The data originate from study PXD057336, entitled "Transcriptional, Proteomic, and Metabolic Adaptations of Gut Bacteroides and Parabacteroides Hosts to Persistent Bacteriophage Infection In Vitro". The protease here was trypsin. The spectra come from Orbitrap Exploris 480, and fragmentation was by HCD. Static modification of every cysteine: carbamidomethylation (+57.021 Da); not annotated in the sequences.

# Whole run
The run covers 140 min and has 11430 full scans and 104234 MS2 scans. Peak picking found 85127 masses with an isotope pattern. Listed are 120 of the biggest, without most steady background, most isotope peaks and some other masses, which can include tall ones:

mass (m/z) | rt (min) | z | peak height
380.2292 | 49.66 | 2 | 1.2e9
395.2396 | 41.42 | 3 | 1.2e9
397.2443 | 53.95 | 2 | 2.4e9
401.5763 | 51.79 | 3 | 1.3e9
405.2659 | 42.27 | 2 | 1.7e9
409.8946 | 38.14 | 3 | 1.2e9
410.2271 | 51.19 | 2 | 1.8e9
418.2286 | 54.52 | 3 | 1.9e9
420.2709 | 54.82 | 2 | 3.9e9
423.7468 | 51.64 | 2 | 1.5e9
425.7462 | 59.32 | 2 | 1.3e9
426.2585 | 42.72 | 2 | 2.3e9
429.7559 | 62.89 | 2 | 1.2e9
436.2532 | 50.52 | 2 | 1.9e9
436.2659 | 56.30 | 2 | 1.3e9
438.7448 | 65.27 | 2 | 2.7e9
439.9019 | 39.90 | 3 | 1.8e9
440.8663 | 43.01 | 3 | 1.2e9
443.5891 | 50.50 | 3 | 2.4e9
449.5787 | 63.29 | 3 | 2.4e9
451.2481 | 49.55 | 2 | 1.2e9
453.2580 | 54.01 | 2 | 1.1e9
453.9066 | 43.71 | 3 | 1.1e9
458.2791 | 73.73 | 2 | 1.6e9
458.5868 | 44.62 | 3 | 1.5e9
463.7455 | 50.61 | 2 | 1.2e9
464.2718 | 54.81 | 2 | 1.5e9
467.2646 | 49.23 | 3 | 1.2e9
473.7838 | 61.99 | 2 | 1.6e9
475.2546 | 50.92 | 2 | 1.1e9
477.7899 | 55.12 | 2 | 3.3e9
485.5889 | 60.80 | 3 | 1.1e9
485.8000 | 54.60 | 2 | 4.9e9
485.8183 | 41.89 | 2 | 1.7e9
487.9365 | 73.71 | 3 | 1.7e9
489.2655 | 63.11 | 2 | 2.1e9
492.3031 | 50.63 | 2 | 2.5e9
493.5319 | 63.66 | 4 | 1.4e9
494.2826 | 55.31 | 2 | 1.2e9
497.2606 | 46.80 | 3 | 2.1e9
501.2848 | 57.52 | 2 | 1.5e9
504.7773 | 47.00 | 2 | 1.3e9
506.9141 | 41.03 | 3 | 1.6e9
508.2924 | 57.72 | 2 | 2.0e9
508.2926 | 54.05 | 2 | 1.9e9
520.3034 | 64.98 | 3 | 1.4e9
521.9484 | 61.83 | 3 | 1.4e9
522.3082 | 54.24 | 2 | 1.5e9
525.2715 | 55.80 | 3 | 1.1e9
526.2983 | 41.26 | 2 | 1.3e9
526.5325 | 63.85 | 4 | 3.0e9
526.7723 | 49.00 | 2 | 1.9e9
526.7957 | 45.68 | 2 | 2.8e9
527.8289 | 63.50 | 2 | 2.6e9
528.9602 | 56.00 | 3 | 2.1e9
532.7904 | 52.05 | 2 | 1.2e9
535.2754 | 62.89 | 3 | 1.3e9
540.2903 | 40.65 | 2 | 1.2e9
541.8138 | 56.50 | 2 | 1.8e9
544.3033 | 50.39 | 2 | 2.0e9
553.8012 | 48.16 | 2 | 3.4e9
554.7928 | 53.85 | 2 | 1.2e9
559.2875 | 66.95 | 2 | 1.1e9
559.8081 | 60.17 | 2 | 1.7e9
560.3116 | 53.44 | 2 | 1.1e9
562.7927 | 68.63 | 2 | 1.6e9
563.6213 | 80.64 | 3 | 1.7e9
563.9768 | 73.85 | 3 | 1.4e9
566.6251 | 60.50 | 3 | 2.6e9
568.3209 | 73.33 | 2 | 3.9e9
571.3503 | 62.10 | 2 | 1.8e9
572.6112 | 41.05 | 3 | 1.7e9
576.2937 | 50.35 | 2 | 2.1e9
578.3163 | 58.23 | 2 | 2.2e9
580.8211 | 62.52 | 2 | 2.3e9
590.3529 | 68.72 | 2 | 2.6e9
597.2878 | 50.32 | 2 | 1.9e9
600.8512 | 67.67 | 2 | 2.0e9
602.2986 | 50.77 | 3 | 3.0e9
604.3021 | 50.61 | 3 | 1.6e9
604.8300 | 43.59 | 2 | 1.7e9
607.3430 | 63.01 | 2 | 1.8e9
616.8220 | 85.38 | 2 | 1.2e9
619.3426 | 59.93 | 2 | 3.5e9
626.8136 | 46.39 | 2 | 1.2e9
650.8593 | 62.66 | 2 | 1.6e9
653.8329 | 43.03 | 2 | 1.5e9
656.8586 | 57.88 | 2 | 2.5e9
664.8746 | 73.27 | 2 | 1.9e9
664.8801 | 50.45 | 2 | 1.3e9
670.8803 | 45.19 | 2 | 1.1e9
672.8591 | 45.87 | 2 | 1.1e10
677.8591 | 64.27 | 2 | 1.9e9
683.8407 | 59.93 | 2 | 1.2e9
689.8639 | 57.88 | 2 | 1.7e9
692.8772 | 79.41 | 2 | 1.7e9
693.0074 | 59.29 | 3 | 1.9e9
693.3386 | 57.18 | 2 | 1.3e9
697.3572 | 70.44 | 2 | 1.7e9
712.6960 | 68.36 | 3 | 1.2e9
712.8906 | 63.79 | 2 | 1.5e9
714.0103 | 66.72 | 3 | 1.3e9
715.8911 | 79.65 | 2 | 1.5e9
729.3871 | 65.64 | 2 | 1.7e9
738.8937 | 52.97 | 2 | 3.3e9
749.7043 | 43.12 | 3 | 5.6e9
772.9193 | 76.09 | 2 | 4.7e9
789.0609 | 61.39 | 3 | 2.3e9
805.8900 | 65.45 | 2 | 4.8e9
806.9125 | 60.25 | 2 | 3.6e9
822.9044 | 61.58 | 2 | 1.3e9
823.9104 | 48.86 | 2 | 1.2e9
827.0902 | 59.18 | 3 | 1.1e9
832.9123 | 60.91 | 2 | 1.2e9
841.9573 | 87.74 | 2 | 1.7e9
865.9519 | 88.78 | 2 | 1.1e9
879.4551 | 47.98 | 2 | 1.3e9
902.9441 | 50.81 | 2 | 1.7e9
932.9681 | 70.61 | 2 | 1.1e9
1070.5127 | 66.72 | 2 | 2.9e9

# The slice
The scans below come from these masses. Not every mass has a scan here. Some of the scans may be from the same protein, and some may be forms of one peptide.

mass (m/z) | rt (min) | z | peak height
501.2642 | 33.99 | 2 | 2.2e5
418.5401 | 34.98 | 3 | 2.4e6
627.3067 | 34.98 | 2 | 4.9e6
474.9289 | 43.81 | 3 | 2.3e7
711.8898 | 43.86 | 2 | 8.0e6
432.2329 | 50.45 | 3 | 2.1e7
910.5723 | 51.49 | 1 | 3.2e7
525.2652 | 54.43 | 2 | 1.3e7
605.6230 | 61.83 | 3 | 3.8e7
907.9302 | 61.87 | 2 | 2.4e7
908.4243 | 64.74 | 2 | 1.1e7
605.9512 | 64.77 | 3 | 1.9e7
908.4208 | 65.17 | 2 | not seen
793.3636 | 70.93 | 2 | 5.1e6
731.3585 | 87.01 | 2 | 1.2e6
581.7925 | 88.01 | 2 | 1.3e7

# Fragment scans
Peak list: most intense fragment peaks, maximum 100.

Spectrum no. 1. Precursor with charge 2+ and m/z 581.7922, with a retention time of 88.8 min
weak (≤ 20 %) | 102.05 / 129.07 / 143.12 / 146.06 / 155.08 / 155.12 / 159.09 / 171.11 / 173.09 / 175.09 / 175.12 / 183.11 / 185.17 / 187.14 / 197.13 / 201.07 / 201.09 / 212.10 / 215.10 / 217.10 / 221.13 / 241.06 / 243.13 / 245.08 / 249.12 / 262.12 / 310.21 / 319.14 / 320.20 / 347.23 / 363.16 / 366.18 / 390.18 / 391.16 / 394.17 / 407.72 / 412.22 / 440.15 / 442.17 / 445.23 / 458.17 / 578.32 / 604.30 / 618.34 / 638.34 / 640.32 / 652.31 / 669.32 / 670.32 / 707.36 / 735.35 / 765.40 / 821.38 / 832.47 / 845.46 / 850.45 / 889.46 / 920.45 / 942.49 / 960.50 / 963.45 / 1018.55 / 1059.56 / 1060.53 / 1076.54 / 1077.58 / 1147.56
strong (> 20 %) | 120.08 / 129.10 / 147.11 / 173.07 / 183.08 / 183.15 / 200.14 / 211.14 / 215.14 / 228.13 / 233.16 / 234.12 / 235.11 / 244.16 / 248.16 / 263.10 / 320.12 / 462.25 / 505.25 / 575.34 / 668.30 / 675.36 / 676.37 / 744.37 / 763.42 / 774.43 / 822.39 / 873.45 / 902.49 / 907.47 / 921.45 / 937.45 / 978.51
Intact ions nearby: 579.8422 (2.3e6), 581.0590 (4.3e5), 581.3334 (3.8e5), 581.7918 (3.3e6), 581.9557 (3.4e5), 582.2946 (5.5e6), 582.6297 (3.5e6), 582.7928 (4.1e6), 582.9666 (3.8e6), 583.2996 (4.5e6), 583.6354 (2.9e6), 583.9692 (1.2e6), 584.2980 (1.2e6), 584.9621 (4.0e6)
Fragment matches: {"102.05": "a1", "120.08": "imm(F)", "129.10": "y1-H2O", "147.11": "y1", "159.09": "imm(W)", "215.14": "a2", "243.13": "b2", "244.16": "y2", "821.38": "y6", "920.45": "y7"}
Best match: ELVDEFWPK, very likely, 90%
From: V-type sodium ATPase subunit B (ntpB, A0A6N2UQY2, Bacteroides intestinalis)

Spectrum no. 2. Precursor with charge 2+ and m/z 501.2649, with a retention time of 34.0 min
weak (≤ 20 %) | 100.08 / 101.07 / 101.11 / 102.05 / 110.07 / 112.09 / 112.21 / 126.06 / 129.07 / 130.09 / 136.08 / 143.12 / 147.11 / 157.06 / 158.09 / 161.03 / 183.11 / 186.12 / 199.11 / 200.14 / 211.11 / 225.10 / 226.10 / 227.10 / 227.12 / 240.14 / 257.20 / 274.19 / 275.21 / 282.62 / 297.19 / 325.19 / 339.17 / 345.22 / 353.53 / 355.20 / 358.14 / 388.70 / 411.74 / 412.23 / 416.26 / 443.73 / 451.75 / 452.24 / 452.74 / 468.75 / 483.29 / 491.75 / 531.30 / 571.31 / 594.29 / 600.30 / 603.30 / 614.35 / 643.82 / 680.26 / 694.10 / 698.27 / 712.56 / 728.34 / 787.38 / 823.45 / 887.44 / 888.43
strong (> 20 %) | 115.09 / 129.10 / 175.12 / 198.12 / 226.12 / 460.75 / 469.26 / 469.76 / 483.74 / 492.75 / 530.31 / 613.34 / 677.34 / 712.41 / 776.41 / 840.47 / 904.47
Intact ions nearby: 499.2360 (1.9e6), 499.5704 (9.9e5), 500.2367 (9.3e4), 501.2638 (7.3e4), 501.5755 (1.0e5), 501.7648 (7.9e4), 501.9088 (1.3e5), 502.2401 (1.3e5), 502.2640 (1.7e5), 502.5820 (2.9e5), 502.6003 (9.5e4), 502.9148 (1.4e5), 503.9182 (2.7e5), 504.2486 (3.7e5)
Fragment matches: {"101.07": "imm(Q)", "112.09": "imm(R-NH3)", "158.09": "y1-NH3", "175.12": "y1", "198.12": "a2", "226.12": "b2", "274.19": "y2", "297.19": "a3", "325.19": "b3", "339.17": "y6^2", "345.22": "y3", "388.70": "y7^2", "416.26": "y4", "452.74": "y8^2", "469.26": "prec-CH4SO^2", "492.75": "prec-NH3^2", "530.31": "y5", "613.34": "y6-CH4SO", "677.34": "y6", "712.41": "y7-CH4SO", "728.34": "b7", "776.41": "y7", "840.47": "y8-CH4SO", "887.44": "y8-NH3", "904.47": "y8"}
Best match: PQVM(ox)NAAVR, near certain, 99%
From: V-type sodium ATPase subunit B (ntpB, A0A6N2UQY2, Bacteroides intestinalis)

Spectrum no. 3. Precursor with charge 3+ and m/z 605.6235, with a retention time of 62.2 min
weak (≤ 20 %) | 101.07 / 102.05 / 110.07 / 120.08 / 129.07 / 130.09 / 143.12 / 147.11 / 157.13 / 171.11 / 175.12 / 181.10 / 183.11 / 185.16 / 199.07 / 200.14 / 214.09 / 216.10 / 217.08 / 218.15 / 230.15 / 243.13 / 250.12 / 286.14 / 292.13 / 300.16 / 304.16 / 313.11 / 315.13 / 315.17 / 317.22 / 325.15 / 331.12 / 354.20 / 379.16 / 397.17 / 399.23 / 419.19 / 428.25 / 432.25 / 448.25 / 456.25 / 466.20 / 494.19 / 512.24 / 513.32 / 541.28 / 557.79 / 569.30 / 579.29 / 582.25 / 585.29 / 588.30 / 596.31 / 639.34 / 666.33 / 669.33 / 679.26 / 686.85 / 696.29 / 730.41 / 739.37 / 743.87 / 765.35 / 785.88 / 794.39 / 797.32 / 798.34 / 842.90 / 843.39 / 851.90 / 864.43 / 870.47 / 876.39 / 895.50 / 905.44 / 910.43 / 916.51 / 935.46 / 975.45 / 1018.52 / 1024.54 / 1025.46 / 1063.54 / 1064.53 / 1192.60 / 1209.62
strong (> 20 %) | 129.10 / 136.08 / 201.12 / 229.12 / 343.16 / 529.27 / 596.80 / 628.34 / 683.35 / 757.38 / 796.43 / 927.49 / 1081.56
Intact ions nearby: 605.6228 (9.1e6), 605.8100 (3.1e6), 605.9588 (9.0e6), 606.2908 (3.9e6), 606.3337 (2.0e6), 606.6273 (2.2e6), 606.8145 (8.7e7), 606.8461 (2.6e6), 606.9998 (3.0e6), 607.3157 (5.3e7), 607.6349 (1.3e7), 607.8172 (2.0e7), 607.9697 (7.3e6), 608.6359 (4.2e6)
Fragment matches: {"102.05": "imm(E)", "120.08": "imm(F)", "136.08": "imm(Y)", "175.12": "y1", "230.15": "b2", "304.16": "y2", "419.19": "y3", "582.25": "y4", "679.26": "y5-NH3", "696.29": "y5", "905.44": "b8", "910.43": "y7", "1018.52": "b9", "1025.46": "y8"}
Best match: TKLENGFDLTNYDER, very likely, 90%
From: V-type sodium ATPase subunit B (ntpB, A0A6N2UQY2, Bacteroides intestinalis)

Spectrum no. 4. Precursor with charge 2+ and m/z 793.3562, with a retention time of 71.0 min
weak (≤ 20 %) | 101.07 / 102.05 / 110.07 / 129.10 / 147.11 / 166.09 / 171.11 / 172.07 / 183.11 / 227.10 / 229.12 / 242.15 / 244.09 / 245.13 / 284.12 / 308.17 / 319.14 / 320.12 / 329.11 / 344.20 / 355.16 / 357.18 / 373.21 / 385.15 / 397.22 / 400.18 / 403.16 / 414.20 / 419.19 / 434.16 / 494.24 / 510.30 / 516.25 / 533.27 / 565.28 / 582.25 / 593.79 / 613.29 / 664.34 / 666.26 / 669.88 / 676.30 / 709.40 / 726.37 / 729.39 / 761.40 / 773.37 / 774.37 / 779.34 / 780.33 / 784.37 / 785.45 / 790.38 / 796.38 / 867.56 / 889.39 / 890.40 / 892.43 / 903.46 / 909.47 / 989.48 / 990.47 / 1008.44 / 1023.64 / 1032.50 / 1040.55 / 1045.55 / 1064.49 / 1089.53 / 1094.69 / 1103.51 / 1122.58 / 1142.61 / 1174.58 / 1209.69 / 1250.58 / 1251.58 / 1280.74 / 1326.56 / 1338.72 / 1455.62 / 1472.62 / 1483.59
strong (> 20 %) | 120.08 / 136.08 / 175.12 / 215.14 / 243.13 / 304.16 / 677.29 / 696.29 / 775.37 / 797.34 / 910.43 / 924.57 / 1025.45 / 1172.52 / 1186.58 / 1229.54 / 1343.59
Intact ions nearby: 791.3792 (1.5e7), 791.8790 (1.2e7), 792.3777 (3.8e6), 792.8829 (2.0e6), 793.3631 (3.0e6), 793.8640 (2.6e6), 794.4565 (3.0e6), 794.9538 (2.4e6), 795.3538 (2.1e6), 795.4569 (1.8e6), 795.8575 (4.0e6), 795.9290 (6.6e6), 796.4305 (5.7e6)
Relative to scan 3, the neutral mass is about 229.15 Da lighter. The peaks in common include that scan's y1, y2, y3, y4, y5, y7 and y8. Moved by the same mass: that scan's b8 to 676.30 (b6 here).
Fragment matches: {"102.05": "imm(E)", "120.08": "imm(F)", "136.08": "imm(Y)", "172.07": "internal NG", "175.12": "y1", "215.14": "a2", "229.12": "internal DL", "243.13": "b2", "244.09": "internal EN", "304.16": "y2", "319.14": "internal NGF", "320.12": "internal GFD", "357.18": "b3", "414.20": "b4", "419.19": "y3", "582.25": "y4", "676.30": "b6", "696.29": "y5", "797.34": "y6", "910.43": "y7", "1025.45": "y8", "1172.52": "y9", "1229.54": "y10", "1326.56": "y11-NH3", "1343.59": "y11", "1472.62": "y12"}
Best match: LENGFDLTNYDER, very likely, 90%
From: V-type sodium ATPase subunit B (ntpB, A0A6N2UQY2, Bacteroides intestinalis)

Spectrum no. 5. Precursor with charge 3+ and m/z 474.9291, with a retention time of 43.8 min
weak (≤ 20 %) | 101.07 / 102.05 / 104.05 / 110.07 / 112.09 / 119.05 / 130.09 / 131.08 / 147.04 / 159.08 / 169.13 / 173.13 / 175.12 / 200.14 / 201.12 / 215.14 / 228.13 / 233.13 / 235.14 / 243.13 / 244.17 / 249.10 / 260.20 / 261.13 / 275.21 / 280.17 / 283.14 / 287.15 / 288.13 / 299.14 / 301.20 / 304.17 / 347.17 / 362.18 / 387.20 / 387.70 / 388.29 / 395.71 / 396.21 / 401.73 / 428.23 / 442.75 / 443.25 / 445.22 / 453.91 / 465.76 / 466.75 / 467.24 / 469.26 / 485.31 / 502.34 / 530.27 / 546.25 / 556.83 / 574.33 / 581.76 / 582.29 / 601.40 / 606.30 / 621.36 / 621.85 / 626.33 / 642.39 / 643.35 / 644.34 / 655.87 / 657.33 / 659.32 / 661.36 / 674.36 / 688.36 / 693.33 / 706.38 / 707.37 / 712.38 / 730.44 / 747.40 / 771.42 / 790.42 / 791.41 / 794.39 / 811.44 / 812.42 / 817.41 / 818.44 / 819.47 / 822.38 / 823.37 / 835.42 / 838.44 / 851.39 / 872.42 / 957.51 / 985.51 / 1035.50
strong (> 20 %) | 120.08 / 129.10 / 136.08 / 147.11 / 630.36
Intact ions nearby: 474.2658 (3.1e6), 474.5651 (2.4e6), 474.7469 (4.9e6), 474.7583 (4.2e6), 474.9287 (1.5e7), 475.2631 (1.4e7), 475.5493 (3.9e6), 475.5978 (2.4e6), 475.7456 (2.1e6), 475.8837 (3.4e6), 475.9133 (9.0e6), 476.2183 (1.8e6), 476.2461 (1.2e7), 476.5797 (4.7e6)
Fragment matches: {"102.05": "imm(E)", "112.09": "imm(R-NH3)", "120.08": "imm(F)", "129.10": "y1-H2O", "130.09": "y1-NH3", "136.08": "imm(Y)", "147.11": "y1", "200.14": "internal NI-CO", "228.13": "internal NI", "275.21": "y2", "283.14": "a2", "301.20": "y5^2", "347.17": "b5^2", "388.29": "y3", "467.24": "b3", "469.26": "prec-NH3^3", "485.31": "y4-NH3", "502.34": "y4", "530.27": "internal FRPE", "556.83": "y9^2", "601.40": "y5", "621.36": "y10-H2O^2", "621.85": "y10-NH3^2", "630.36": "y10^2", "693.33": "b5", "730.44": "y6", "822.38": "b6", "1035.50": "b8"}
Best match: YFRPEEVNIKK, near certain, 99%
From: V-type sodium ATPase subunit B (ntpB, A0A6N2UQY2, Bacteroides intestinalis)

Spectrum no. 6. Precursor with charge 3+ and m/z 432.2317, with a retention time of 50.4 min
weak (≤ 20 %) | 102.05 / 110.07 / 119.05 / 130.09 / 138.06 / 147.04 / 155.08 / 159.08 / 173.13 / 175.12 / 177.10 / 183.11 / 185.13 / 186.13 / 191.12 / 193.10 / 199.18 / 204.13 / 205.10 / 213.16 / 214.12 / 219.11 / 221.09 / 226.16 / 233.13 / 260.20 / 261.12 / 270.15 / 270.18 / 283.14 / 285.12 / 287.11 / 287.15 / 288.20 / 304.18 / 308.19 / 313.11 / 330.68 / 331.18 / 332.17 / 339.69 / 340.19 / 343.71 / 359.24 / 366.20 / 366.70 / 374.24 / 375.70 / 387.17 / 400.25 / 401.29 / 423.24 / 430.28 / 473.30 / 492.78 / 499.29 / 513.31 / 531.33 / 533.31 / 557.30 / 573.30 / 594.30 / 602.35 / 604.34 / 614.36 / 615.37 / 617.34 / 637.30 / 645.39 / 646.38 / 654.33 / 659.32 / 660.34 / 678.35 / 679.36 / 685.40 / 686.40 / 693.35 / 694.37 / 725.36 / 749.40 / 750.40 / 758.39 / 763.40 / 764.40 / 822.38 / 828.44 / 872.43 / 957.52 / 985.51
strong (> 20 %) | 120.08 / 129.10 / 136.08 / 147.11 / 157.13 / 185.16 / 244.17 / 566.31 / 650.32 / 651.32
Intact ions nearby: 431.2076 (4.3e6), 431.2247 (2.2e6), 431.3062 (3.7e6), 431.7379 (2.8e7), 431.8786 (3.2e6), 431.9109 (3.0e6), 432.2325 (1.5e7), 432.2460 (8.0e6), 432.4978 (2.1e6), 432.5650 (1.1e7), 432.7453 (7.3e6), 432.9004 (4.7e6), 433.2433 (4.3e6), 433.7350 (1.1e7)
Against scan 5, this peptide measures about 128.09 Da lighter. Recurring here: scan 5's b5, b6 and y1. Shifted by that mass, divided by the ion's charge: scan 5's y3 to 260.20 (y2 here), y4 to 374.24 (y3 here), y5 to 473.30 (y4 here), y6 to 602.35 (y5 here), y9^2 to 492.78 (y8^2 here).
Fragment matches: {"102.05": "imm(E)", "120.08": "imm(F)", "129.10": "y1-H2O", "130.09": "y1-NH3", "136.08": "imm(Y)", "147.11": "y1", "260.20": "y2", "283.14": "a2", "366.20": "y6^2", "374.24": "y3", "473.30": "y4", "492.78": "y8^2", "557.30": "y9-H2O^2", "566.31": "y9^2", "602.35": "y5", "693.35": "b5", "822.38": "b6", "828.44": "y7"}
Best match: YFRPEEVNIK, near certain, 99%
From: V-type sodium ATPase subunit B (ntpB, A0A6N2UQY2, Bacteroides intestinalis)

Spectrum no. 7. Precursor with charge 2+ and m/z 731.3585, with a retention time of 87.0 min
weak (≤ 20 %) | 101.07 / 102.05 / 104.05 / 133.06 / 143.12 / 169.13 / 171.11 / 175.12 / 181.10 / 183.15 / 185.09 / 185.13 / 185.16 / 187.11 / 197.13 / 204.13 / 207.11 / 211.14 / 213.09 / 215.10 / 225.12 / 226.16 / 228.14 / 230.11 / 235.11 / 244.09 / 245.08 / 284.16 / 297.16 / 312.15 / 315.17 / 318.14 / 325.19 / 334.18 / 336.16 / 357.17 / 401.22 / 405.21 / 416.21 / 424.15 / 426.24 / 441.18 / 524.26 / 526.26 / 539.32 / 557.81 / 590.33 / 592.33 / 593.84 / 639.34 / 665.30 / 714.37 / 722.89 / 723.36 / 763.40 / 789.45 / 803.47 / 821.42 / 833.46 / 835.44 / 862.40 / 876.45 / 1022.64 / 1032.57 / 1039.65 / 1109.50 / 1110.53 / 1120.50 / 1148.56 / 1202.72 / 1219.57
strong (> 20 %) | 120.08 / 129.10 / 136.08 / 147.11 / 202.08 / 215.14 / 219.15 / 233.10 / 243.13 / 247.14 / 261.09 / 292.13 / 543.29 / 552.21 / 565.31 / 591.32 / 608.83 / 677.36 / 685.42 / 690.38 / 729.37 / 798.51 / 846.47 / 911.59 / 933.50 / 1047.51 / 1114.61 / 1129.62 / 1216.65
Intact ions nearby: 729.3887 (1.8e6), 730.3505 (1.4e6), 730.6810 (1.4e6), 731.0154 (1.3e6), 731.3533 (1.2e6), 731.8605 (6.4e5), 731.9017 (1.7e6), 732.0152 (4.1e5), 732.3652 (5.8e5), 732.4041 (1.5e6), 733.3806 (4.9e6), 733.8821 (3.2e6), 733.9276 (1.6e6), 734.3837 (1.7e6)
Relative to scan 1, the neutral mass is about 299.13 Da heavier. The peaks in common include scan 1's b2. Moved by the same mass: that scan's y2 to 543.29 (y5 here), y6 to 1120.50 (y9 here), y7 to 1219.57 (y10 here).
Fragment matches: {"102.05": "a1", "120.08": "imm(F)", "133.06": "y1", "215.14": "a2", "225.12": "b2-H2O", "243.13": "b2", "318.14": "y3", "526.26": "y5-NH3", "543.29": "y5", "729.37": "y6", "1120.50": "y9", "1219.57": "y10"}
Best match: ELVDEFWPKANN, very likely, 90%
From: V-type sodium ATPase subunit B (ntpB, A0A6N2UQY2, Bacteroides intestinalis)
Further peaks fit a co-eluting peptide: FVSPVSGVVTSVER, charge 2, m/z 731.90; its peaks: y1 175.12, b2 247.14, b3 334.18, y6 690.38, y7 789.45, y8 846.47, y9 933.50, y10 1032.57, y11 1129.62, y12 1216.65

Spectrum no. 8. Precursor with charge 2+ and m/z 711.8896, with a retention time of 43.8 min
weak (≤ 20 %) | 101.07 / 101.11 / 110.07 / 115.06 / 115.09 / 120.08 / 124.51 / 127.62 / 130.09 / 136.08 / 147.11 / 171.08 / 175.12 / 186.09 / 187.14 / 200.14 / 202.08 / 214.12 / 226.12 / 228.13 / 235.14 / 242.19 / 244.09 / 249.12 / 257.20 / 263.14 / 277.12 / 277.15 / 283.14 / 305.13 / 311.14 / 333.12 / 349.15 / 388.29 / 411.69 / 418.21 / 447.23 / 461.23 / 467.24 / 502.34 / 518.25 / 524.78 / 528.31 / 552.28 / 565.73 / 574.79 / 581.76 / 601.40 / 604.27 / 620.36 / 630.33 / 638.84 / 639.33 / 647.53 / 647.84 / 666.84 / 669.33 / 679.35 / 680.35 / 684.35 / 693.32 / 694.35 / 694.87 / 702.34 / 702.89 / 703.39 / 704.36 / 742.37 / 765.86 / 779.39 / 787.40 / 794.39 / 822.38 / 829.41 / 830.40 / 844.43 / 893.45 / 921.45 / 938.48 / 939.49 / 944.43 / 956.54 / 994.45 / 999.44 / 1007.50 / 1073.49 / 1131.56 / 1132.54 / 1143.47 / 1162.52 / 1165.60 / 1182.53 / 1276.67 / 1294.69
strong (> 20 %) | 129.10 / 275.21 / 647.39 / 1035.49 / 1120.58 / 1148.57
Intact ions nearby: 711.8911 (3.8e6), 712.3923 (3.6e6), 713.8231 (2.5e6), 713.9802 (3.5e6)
The same neutral mass as scan 5, in a different charge state and at about the same time. Recurring here: that scan's b3, b6, b8, y1, y2, y3, y4 and y5.
Fragment matches: {"101.11": "imm(K)", "120.08": "imm(F)", "129.10": "y1-H2O", "130.09": "y1-NH3", "136.08": "imm(Y)", "147.11": "y1", "200.14": "internal NI-CO", "214.12": "internal VN", "228.13": "internal NI", "242.19": "internal IK", "257.20": "y2-H2O", "275.21": "y2", "283.14": "a2", "311.14": "b2", "388.29": "y3", "411.69": "b6^2", "461.23": "b7^2", "467.24": "b3", "502.34": "y4", "518.25": "b8^2", "574.79": "b9^2", "601.40": "y5", "638.84": "b10^2", "702.89": "prec-H2O^2", "703.39": "prec-H2O^2 iso1", "794.39": "a6", "822.38": "b6", "893.45": "a7", "921.45": "b7", "956.54": "y8", "1007.50": "a8", "1035.49": "b8", "1120.58": "a9", "1148.57": "b9", "1276.67": "b10"}
Best match: YFRPEEVNIKK, near certain, 99%
From: V-type sodium ATPase subunit B (ntpB, A0A6N2UQY2, Bacteroides intestinalis)

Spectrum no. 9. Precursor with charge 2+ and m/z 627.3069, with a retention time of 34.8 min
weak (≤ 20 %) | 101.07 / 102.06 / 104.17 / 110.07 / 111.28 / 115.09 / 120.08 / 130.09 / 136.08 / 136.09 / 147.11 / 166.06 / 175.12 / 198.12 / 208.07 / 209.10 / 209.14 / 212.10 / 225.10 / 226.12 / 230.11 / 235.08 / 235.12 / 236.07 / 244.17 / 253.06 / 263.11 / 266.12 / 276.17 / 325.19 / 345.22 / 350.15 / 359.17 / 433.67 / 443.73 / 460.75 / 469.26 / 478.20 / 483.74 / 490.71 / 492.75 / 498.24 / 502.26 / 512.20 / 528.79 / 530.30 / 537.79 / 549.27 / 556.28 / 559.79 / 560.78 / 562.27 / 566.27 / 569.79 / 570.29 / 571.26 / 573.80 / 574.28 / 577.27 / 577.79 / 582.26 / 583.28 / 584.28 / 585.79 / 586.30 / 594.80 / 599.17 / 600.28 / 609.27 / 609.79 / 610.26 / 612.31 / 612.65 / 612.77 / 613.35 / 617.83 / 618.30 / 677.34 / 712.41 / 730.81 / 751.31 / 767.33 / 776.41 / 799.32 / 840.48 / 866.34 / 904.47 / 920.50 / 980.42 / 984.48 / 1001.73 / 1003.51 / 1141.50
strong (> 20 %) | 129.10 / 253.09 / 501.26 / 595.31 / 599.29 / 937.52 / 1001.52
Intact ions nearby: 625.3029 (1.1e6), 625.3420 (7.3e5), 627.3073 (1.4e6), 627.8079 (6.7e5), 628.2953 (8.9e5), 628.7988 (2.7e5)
Relative to scan 2, this peptide measures about 252.08 Da heavier. The peaks in common include scan 2's y1, y3, y6, y7 and y8. Moved by the same mass: that scan's b2 to 478.20 (b4 here), b3 to 577.27 (b5 here), b7 to 980.42 (b9 here).
Fragment matches: {"101.07": "imm(Q)", "110.07": "imm(H)", "175.12": "y1", "198.12": "internal PQ-CO", "225.10": "a2", "226.12": "internal PQ", "235.08": "b2-H2O", "235.12": "internal HP", "253.09": "b2", "325.19": "internal PQV", "345.22": "y3", "350.15": "b3", "469.26": "y9-CH4SO^2", "478.20": "b4", "490.71": "b9^2", "492.75": "y9-NH3^2", "501.26": "y9^2", "537.79": "y10-CH4SO^2", "569.79": "y10^2", "577.27": "b5", "595.31": "prec-CH4SO^2", "618.30": "prec-H2O^2", "677.34": "y6", "712.41": "y7-CH4SO", "776.41": "y7", "904.47": "y8", "937.52": "y9-CH4SO", "980.42": "b9", "1001.52": "y9"}
Best match: DHPQVM(ox)NAAVR, near certain, 99%
From: V-type sodium ATPase subunit B (ntpB, A0A6N2UQY2, Bacteroides intestinalis)

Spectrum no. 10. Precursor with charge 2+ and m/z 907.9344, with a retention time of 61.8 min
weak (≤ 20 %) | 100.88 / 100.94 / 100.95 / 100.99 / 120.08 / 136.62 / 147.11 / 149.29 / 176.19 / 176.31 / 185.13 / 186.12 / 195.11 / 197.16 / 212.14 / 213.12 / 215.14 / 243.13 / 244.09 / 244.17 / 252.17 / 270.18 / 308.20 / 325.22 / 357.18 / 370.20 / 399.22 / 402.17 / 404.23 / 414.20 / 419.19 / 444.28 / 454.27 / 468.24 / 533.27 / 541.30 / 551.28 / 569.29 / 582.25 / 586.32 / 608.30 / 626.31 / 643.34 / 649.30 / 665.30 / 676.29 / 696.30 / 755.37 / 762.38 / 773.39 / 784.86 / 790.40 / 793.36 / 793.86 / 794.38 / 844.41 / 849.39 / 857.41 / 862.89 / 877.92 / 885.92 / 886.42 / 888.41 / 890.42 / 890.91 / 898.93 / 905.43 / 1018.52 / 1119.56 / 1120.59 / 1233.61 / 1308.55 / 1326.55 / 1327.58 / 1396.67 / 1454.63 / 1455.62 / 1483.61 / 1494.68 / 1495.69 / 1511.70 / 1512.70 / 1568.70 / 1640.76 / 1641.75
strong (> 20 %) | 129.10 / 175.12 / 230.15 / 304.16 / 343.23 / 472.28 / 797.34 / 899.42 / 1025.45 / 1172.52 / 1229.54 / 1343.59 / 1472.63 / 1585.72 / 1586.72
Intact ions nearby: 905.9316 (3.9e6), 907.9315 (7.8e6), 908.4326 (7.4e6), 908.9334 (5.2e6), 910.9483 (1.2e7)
Same neutral mass as scan 3, at another charge and at about the same time. Shared peaks include scan 3's b8, b9, y1, y2, y3, y4, y5 and y8.
Fragment matches: {"120.08": "imm(F)", "175.12": "y1", "212.14": "b2-H2O", "213.12": "b2-NH3", "215.14": "internal LT", "230.15": "b2", "243.13": "internal LE", "244.09": "internal EN", "304.16": "y2", "325.22": "b3-H2O", "343.23": "b3", "357.18": "internal LEN", "414.20": "internal LENG", "419.19": "y3", "444.28": "a4", "454.27": "b4-H2O", "472.28": "b4", "551.28": "b10-H2O^2", "569.29": "b5-NH3", "582.25": "y4", "586.32": "b5", "608.30": "b11-H2O^2", "626.31": "b6-NH3", "643.34": "b6", "696.30": "y5", "773.39": "b7-NH3", "793.36": "y13^2", "793.86": "y13^2 iso1", "797.34": "y6", "857.41": "y14^2", "888.41": "b8-NH3", "898.93": "prec-H2O^2", "899.42": "prec-NH3^2", "905.43": "b8", "1018.52": "b9", "1025.45": "y8", "1119.56": "b10", "1172.52": "y9", "1229.54": "y10", "1233.61": "b11", "1326.55": "y11-NH3", "1343.59": "y11", "1396.67": "b12", "1454.63": "y12-H2O", "1472.63": "y12", "1494.68": "b13-NH3", "1495.69": "b13-NH3 iso1", "1511.70": "b13", "1512.70": "b13 iso1", "1568.70": "y13-NH3", "1585.72": "y13", "1586.72": "y13 iso1"}
Best match: TKLENGFDLTNYDER, near certain, 99%
From: V-type sodium ATPase subunit B (ntpB, A0A6N2UQY2, Bacteroides intestinalis)

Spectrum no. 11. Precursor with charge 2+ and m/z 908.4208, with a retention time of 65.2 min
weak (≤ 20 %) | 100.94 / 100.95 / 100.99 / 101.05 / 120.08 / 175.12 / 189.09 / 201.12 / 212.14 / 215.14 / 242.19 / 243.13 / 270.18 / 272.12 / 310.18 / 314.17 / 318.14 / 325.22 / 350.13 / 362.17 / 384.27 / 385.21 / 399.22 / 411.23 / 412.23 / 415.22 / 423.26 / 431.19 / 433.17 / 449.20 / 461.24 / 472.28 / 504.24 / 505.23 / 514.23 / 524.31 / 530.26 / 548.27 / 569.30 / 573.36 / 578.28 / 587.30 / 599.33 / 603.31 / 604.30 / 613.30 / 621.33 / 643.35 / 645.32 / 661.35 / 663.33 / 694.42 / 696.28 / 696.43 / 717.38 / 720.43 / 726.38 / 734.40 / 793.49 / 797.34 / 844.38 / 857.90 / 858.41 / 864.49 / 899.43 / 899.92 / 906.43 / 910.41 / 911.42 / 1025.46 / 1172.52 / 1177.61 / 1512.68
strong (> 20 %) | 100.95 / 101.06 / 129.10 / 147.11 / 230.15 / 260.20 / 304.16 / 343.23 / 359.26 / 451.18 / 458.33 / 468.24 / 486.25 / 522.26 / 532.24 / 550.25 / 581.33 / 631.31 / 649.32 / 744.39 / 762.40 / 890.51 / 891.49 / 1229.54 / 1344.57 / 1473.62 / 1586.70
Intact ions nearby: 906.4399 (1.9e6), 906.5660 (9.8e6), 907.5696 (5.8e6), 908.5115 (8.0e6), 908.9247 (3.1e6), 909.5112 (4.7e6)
Compared with scan 10, the neutral mass is about 0.97 Da heavier. The peaks in common include that scan's b3, b4, y1, y2, y6, y8, y9 and y10. Moved by the same mass: that scan's b5 to 587.30, b13 to 1512.68, y11 to 1344.57, y12 to 1473.62, y13 to 1586.70.
Fragment matches: {"120.08": "imm(F)", "175.12": "y1", "212.14": "b2-H2O", "230.15": "b2", "304.16": "y2", "325.22": "b3-H2O", "343.23": "b3", "472.28": "b4", "486.25": "internal KLEN(deam)", "569.30": "b5-H2O", "587.30": "b5", "797.34": "y6", "857.90": "y14^2", "858.41": "y14^2 iso1", "899.43": "prec-H2O^2", "899.92": "prec-H2O^2 iso1", "1025.46": "y8", "1172.52": "y9", "1229.54": "y10", "1344.57": "y11", "1473.62": "y12", "1512.68": "b13", "1586.70": "y13"}
Best match: TKLEN(deam)GFDLTNYDER, near certain, 99%
From: V-type sodium ATPase subunit B (ntpB, A0A6N2UQY2, Bacteroides intestinalis)

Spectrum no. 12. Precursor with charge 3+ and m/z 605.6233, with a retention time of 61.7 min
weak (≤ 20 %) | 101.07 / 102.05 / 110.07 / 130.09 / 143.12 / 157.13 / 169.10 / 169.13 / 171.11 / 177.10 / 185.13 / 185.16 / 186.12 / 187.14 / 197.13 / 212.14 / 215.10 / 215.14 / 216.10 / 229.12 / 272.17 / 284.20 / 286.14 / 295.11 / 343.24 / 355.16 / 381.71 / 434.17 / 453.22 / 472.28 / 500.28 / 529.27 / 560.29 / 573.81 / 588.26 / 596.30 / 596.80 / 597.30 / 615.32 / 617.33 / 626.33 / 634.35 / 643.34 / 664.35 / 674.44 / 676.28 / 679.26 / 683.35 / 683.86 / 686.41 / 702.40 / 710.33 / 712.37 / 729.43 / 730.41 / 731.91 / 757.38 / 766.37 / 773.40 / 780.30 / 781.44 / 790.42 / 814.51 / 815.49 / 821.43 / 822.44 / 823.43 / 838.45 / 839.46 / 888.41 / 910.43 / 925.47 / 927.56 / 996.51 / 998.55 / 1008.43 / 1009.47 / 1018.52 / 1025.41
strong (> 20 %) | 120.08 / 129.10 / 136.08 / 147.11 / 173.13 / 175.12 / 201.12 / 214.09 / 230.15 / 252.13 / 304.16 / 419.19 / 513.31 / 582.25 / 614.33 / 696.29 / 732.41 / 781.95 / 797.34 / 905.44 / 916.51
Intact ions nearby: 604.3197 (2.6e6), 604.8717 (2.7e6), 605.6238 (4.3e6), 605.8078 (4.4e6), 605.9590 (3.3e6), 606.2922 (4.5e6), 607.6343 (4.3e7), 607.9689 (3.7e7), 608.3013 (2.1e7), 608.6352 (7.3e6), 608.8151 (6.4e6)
The same precursor as scan 3 and at about the same time. Recurring here: scan 3's b8, b9, y1, y2, y3, y4, y5 and y7.
Fragment matches: {"102.05": "imm(E)", "120.08": "imm(F)", "136.08": "imm(Y)", "175.12": "y1", "212.14": "b2-H2O", "230.15": "b2", "304.16": "y2", "343.24": "b3", "419.19": "y3", "434.17": "internal NGFD", "453.22": "b8^2", "472.28": "b4", "560.29": "b10^2", "582.25": "y4", "643.34": "b6", "679.26": "y5-NH3", "696.29": "y5", "797.34": "y6", "888.41": "b8-NH3", "905.44": "b8", "910.43": "y7", "1008.43": "y8-NH3", "1018.52": "b9"}
Best match: TKLENGFDLTNYDER, near certain, 99%
From: V-type sodium ATPase subunit B (ntpB, A0A6N2UQY2, Bacteroides intestinalis)

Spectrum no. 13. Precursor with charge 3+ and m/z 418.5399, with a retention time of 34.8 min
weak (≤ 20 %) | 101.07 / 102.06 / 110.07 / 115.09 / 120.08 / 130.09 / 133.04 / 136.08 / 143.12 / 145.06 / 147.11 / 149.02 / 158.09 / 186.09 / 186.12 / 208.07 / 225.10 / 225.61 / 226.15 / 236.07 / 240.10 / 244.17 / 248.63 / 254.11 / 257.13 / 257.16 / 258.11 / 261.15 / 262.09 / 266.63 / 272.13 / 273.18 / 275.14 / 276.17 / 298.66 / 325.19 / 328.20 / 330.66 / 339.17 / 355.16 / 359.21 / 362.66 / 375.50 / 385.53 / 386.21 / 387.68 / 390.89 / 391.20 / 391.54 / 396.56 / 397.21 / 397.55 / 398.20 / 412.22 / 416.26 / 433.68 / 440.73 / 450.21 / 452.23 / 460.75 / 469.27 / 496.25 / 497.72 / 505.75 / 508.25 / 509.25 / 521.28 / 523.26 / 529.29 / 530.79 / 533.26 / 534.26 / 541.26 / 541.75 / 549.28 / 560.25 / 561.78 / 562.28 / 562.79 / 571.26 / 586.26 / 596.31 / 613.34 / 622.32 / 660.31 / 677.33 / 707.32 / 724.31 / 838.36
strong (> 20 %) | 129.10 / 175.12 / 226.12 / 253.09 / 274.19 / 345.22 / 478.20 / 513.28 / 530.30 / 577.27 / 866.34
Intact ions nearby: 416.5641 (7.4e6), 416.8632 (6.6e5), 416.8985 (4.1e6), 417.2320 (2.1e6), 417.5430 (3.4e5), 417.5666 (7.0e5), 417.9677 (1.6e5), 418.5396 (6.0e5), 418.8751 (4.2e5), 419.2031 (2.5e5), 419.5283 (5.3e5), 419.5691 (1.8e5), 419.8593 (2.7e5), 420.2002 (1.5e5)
Same neutral mass as scan 9, in a different charge state and at about the same time. Recurring here: that scan's b2, b4, b5, y1, y3 and y6.
Fragment matches: {"101.07": "imm(Q)", "110.07": "imm(H)", "158.09": "y1-NH3", "175.12": "y1", "225.10": "a2", "253.09": "b2", "257.13": "internal NAA", "257.16": "y2-NH3", "274.19": "y2", "325.19": "internal PQV", "328.20": "y3-NH3", "330.66": "y6-NH3^2", "339.17": "y6^2", "345.22": "y3", "362.66": "b6^2", "397.21": "prec-CH4SO^3", "416.26": "y4", "450.21": "a4", "478.20": "b4", "513.28": "y5-NH3", "530.30": "y5", "549.28": "a5", "560.25": "b5-NH3", "577.27": "b5", "586.26": "internal PQVM(ox)N", "613.34": "y6-CH4SO", "660.31": "y6-NH3", "677.33": "y6", "724.31": "b6", "838.36": "b7"}
Best match: DHPQVM(ox)NAAVR, near certain, 99%
From: V-type sodium ATPase subunit B (ntpB, A0A6N2UQY2, Bacteroides intestinalis)

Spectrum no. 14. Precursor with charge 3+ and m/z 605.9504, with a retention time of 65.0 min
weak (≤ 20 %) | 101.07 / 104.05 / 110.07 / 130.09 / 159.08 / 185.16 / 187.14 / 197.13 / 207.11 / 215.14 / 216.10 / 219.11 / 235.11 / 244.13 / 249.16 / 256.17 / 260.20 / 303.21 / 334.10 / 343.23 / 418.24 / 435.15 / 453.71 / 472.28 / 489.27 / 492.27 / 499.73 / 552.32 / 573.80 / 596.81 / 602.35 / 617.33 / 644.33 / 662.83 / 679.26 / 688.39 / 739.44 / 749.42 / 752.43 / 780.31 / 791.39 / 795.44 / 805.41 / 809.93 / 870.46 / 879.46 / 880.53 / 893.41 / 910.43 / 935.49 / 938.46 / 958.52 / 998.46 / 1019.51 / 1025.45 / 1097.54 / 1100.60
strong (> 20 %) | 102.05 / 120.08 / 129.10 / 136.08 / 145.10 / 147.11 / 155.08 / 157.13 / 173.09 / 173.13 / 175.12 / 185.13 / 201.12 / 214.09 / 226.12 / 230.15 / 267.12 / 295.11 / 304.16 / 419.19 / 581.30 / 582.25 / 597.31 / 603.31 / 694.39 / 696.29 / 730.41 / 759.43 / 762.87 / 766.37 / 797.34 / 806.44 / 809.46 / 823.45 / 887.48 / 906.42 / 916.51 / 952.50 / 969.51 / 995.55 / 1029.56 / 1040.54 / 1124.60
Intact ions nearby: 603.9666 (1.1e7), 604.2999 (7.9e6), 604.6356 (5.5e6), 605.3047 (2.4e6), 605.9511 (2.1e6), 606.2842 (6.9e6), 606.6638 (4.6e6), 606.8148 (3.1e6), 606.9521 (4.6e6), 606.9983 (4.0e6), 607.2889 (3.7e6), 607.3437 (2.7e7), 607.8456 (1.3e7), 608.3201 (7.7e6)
The same neutral mass as scan 11, at another charge and at about the same time. Recurring here: scan 11's b2, b3, b4, y1, y2, y6 and y8.
Fragment matches: {"102.05": "imm(E)", "120.08": "imm(F)", "136.08": "imm(Y)", "175.12": "y1", "230.15": "b2", "304.16": "y2", "343.23": "b3", "419.19": "y3", "453.71": "b8^2", "472.28": "b4", "582.25": "y4", "644.33": "b6", "679.26": "y5-NH3", "696.29": "y5", "780.31": "y6-NH3", "791.39": "b7", "797.34": "y6", "906.42": "b8", "910.43": "y7", "1019.51": "b9", "1025.45": "y8"}
Best match: TKLEN(deam)GFDLTNYDER, very likely, 95%
From: V-type sodium ATPase subunit B (ntpB, A0A6N2UQY2, Bacteroides intestinalis)

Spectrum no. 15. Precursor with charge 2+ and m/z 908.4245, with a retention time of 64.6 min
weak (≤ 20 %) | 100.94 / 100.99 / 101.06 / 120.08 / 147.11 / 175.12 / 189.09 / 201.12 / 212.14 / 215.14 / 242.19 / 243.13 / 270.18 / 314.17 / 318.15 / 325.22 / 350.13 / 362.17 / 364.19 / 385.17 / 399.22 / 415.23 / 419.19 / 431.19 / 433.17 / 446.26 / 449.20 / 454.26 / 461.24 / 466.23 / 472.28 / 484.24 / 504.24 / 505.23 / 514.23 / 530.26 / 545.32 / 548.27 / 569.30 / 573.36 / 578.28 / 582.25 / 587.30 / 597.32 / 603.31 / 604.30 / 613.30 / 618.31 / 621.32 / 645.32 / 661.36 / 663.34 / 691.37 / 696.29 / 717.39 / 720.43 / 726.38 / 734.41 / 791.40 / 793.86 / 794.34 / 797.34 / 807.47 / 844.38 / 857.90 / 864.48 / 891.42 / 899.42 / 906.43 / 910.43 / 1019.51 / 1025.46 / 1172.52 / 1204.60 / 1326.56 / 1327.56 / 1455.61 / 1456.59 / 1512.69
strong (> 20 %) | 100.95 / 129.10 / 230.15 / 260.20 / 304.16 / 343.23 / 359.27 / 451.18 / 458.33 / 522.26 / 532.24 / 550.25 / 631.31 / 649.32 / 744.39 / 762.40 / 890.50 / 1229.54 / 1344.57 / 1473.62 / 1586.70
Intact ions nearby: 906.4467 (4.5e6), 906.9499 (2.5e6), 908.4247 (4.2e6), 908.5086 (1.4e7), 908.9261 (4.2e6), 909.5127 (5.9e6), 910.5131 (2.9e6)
Same neutral mass as scan 14, at another charge and at about the same time. Shared peaks include that scan's y1, y2, y3, y4, y5, y6, y7 and y8.
Fragment matches: {"120.08": "imm(F)", "175.12": "y1", "212.14": "b2-H2O", "230.15": "b2", "304.16": "y2", "325.22": "b3-H2O", "343.23": "b3", "419.19": "y3", "454.26": "b4-H2O", "472.28": "b4", "569.30": "b5-H2O", "582.25": "y4", "587.30": "b5", "696.29": "y5", "791.40": "b7", "793.86": "y13^2", "797.34": "y6", "857.90": "y14^2", "899.42": "prec-H2O^2", "906.43": "b8", "910.43": "y7", "1019.51": "b9", "1025.46": "y8", "1172.52": "y9", "1229.54": "y10", "1326.56": "y11-H2O", "1327.56": "y11-NH3", "1344.57": "y11", "1455.61": "y12-H2O", "1456.59": "y12-NH3", "1473.62": "y12", "1512.69": "b13", "1586.70": "y13"}
Best match: TKLEN(deam)GFDLTNYDER, near certain, 99%
From: V-type sodium ATPase subunit B (ntpB, A0A6N2UQY2, Bacteroides intestinalis)

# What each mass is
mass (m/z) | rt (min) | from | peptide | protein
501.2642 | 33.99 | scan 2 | PQVM(ox)NAAVR | ntpB
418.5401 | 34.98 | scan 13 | DHPQVM(ox)NAAVR | ntpB
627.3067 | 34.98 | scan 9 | DHPQVM(ox)NAAVR | ntpB
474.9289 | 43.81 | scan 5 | YFRPEEVNIKK | ntpB
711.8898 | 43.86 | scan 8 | YFRPEEVNIKK | ntpB
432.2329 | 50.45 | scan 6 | YFRPEEVNIK | ntpB
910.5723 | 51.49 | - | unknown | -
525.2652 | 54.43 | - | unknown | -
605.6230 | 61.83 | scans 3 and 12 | TKLENGFDLTNYDER | ntpB
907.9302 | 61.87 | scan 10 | TKLENGFDLTNYDER | ntpB
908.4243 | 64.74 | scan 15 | TKLEN(deam)GFDLTNYDER | ntpB
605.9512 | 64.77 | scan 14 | TKLEN(deam)GFDLTNYDER | ntpB
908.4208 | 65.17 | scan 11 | TKLEN(deam)GFDLTNYDER | ntpB
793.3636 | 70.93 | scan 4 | LENGFDLTNYDER | ntpB
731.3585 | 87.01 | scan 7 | ELVDEFWPKANN | ntpB
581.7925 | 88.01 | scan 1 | ELVDEFWPK | ntpB

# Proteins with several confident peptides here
- Scans 1, 2, 3, 4, 5, 6, 7, 8, 9, 10, 11, 12, 13, 14 and 15: 8 peptides of V-type sodium ATPase subunit B (ntpB, A0A6N2UQY2, Bacteroides intestinalis). These scans cover residues 351-361, 371-385 and 420-442 of its 442 residues.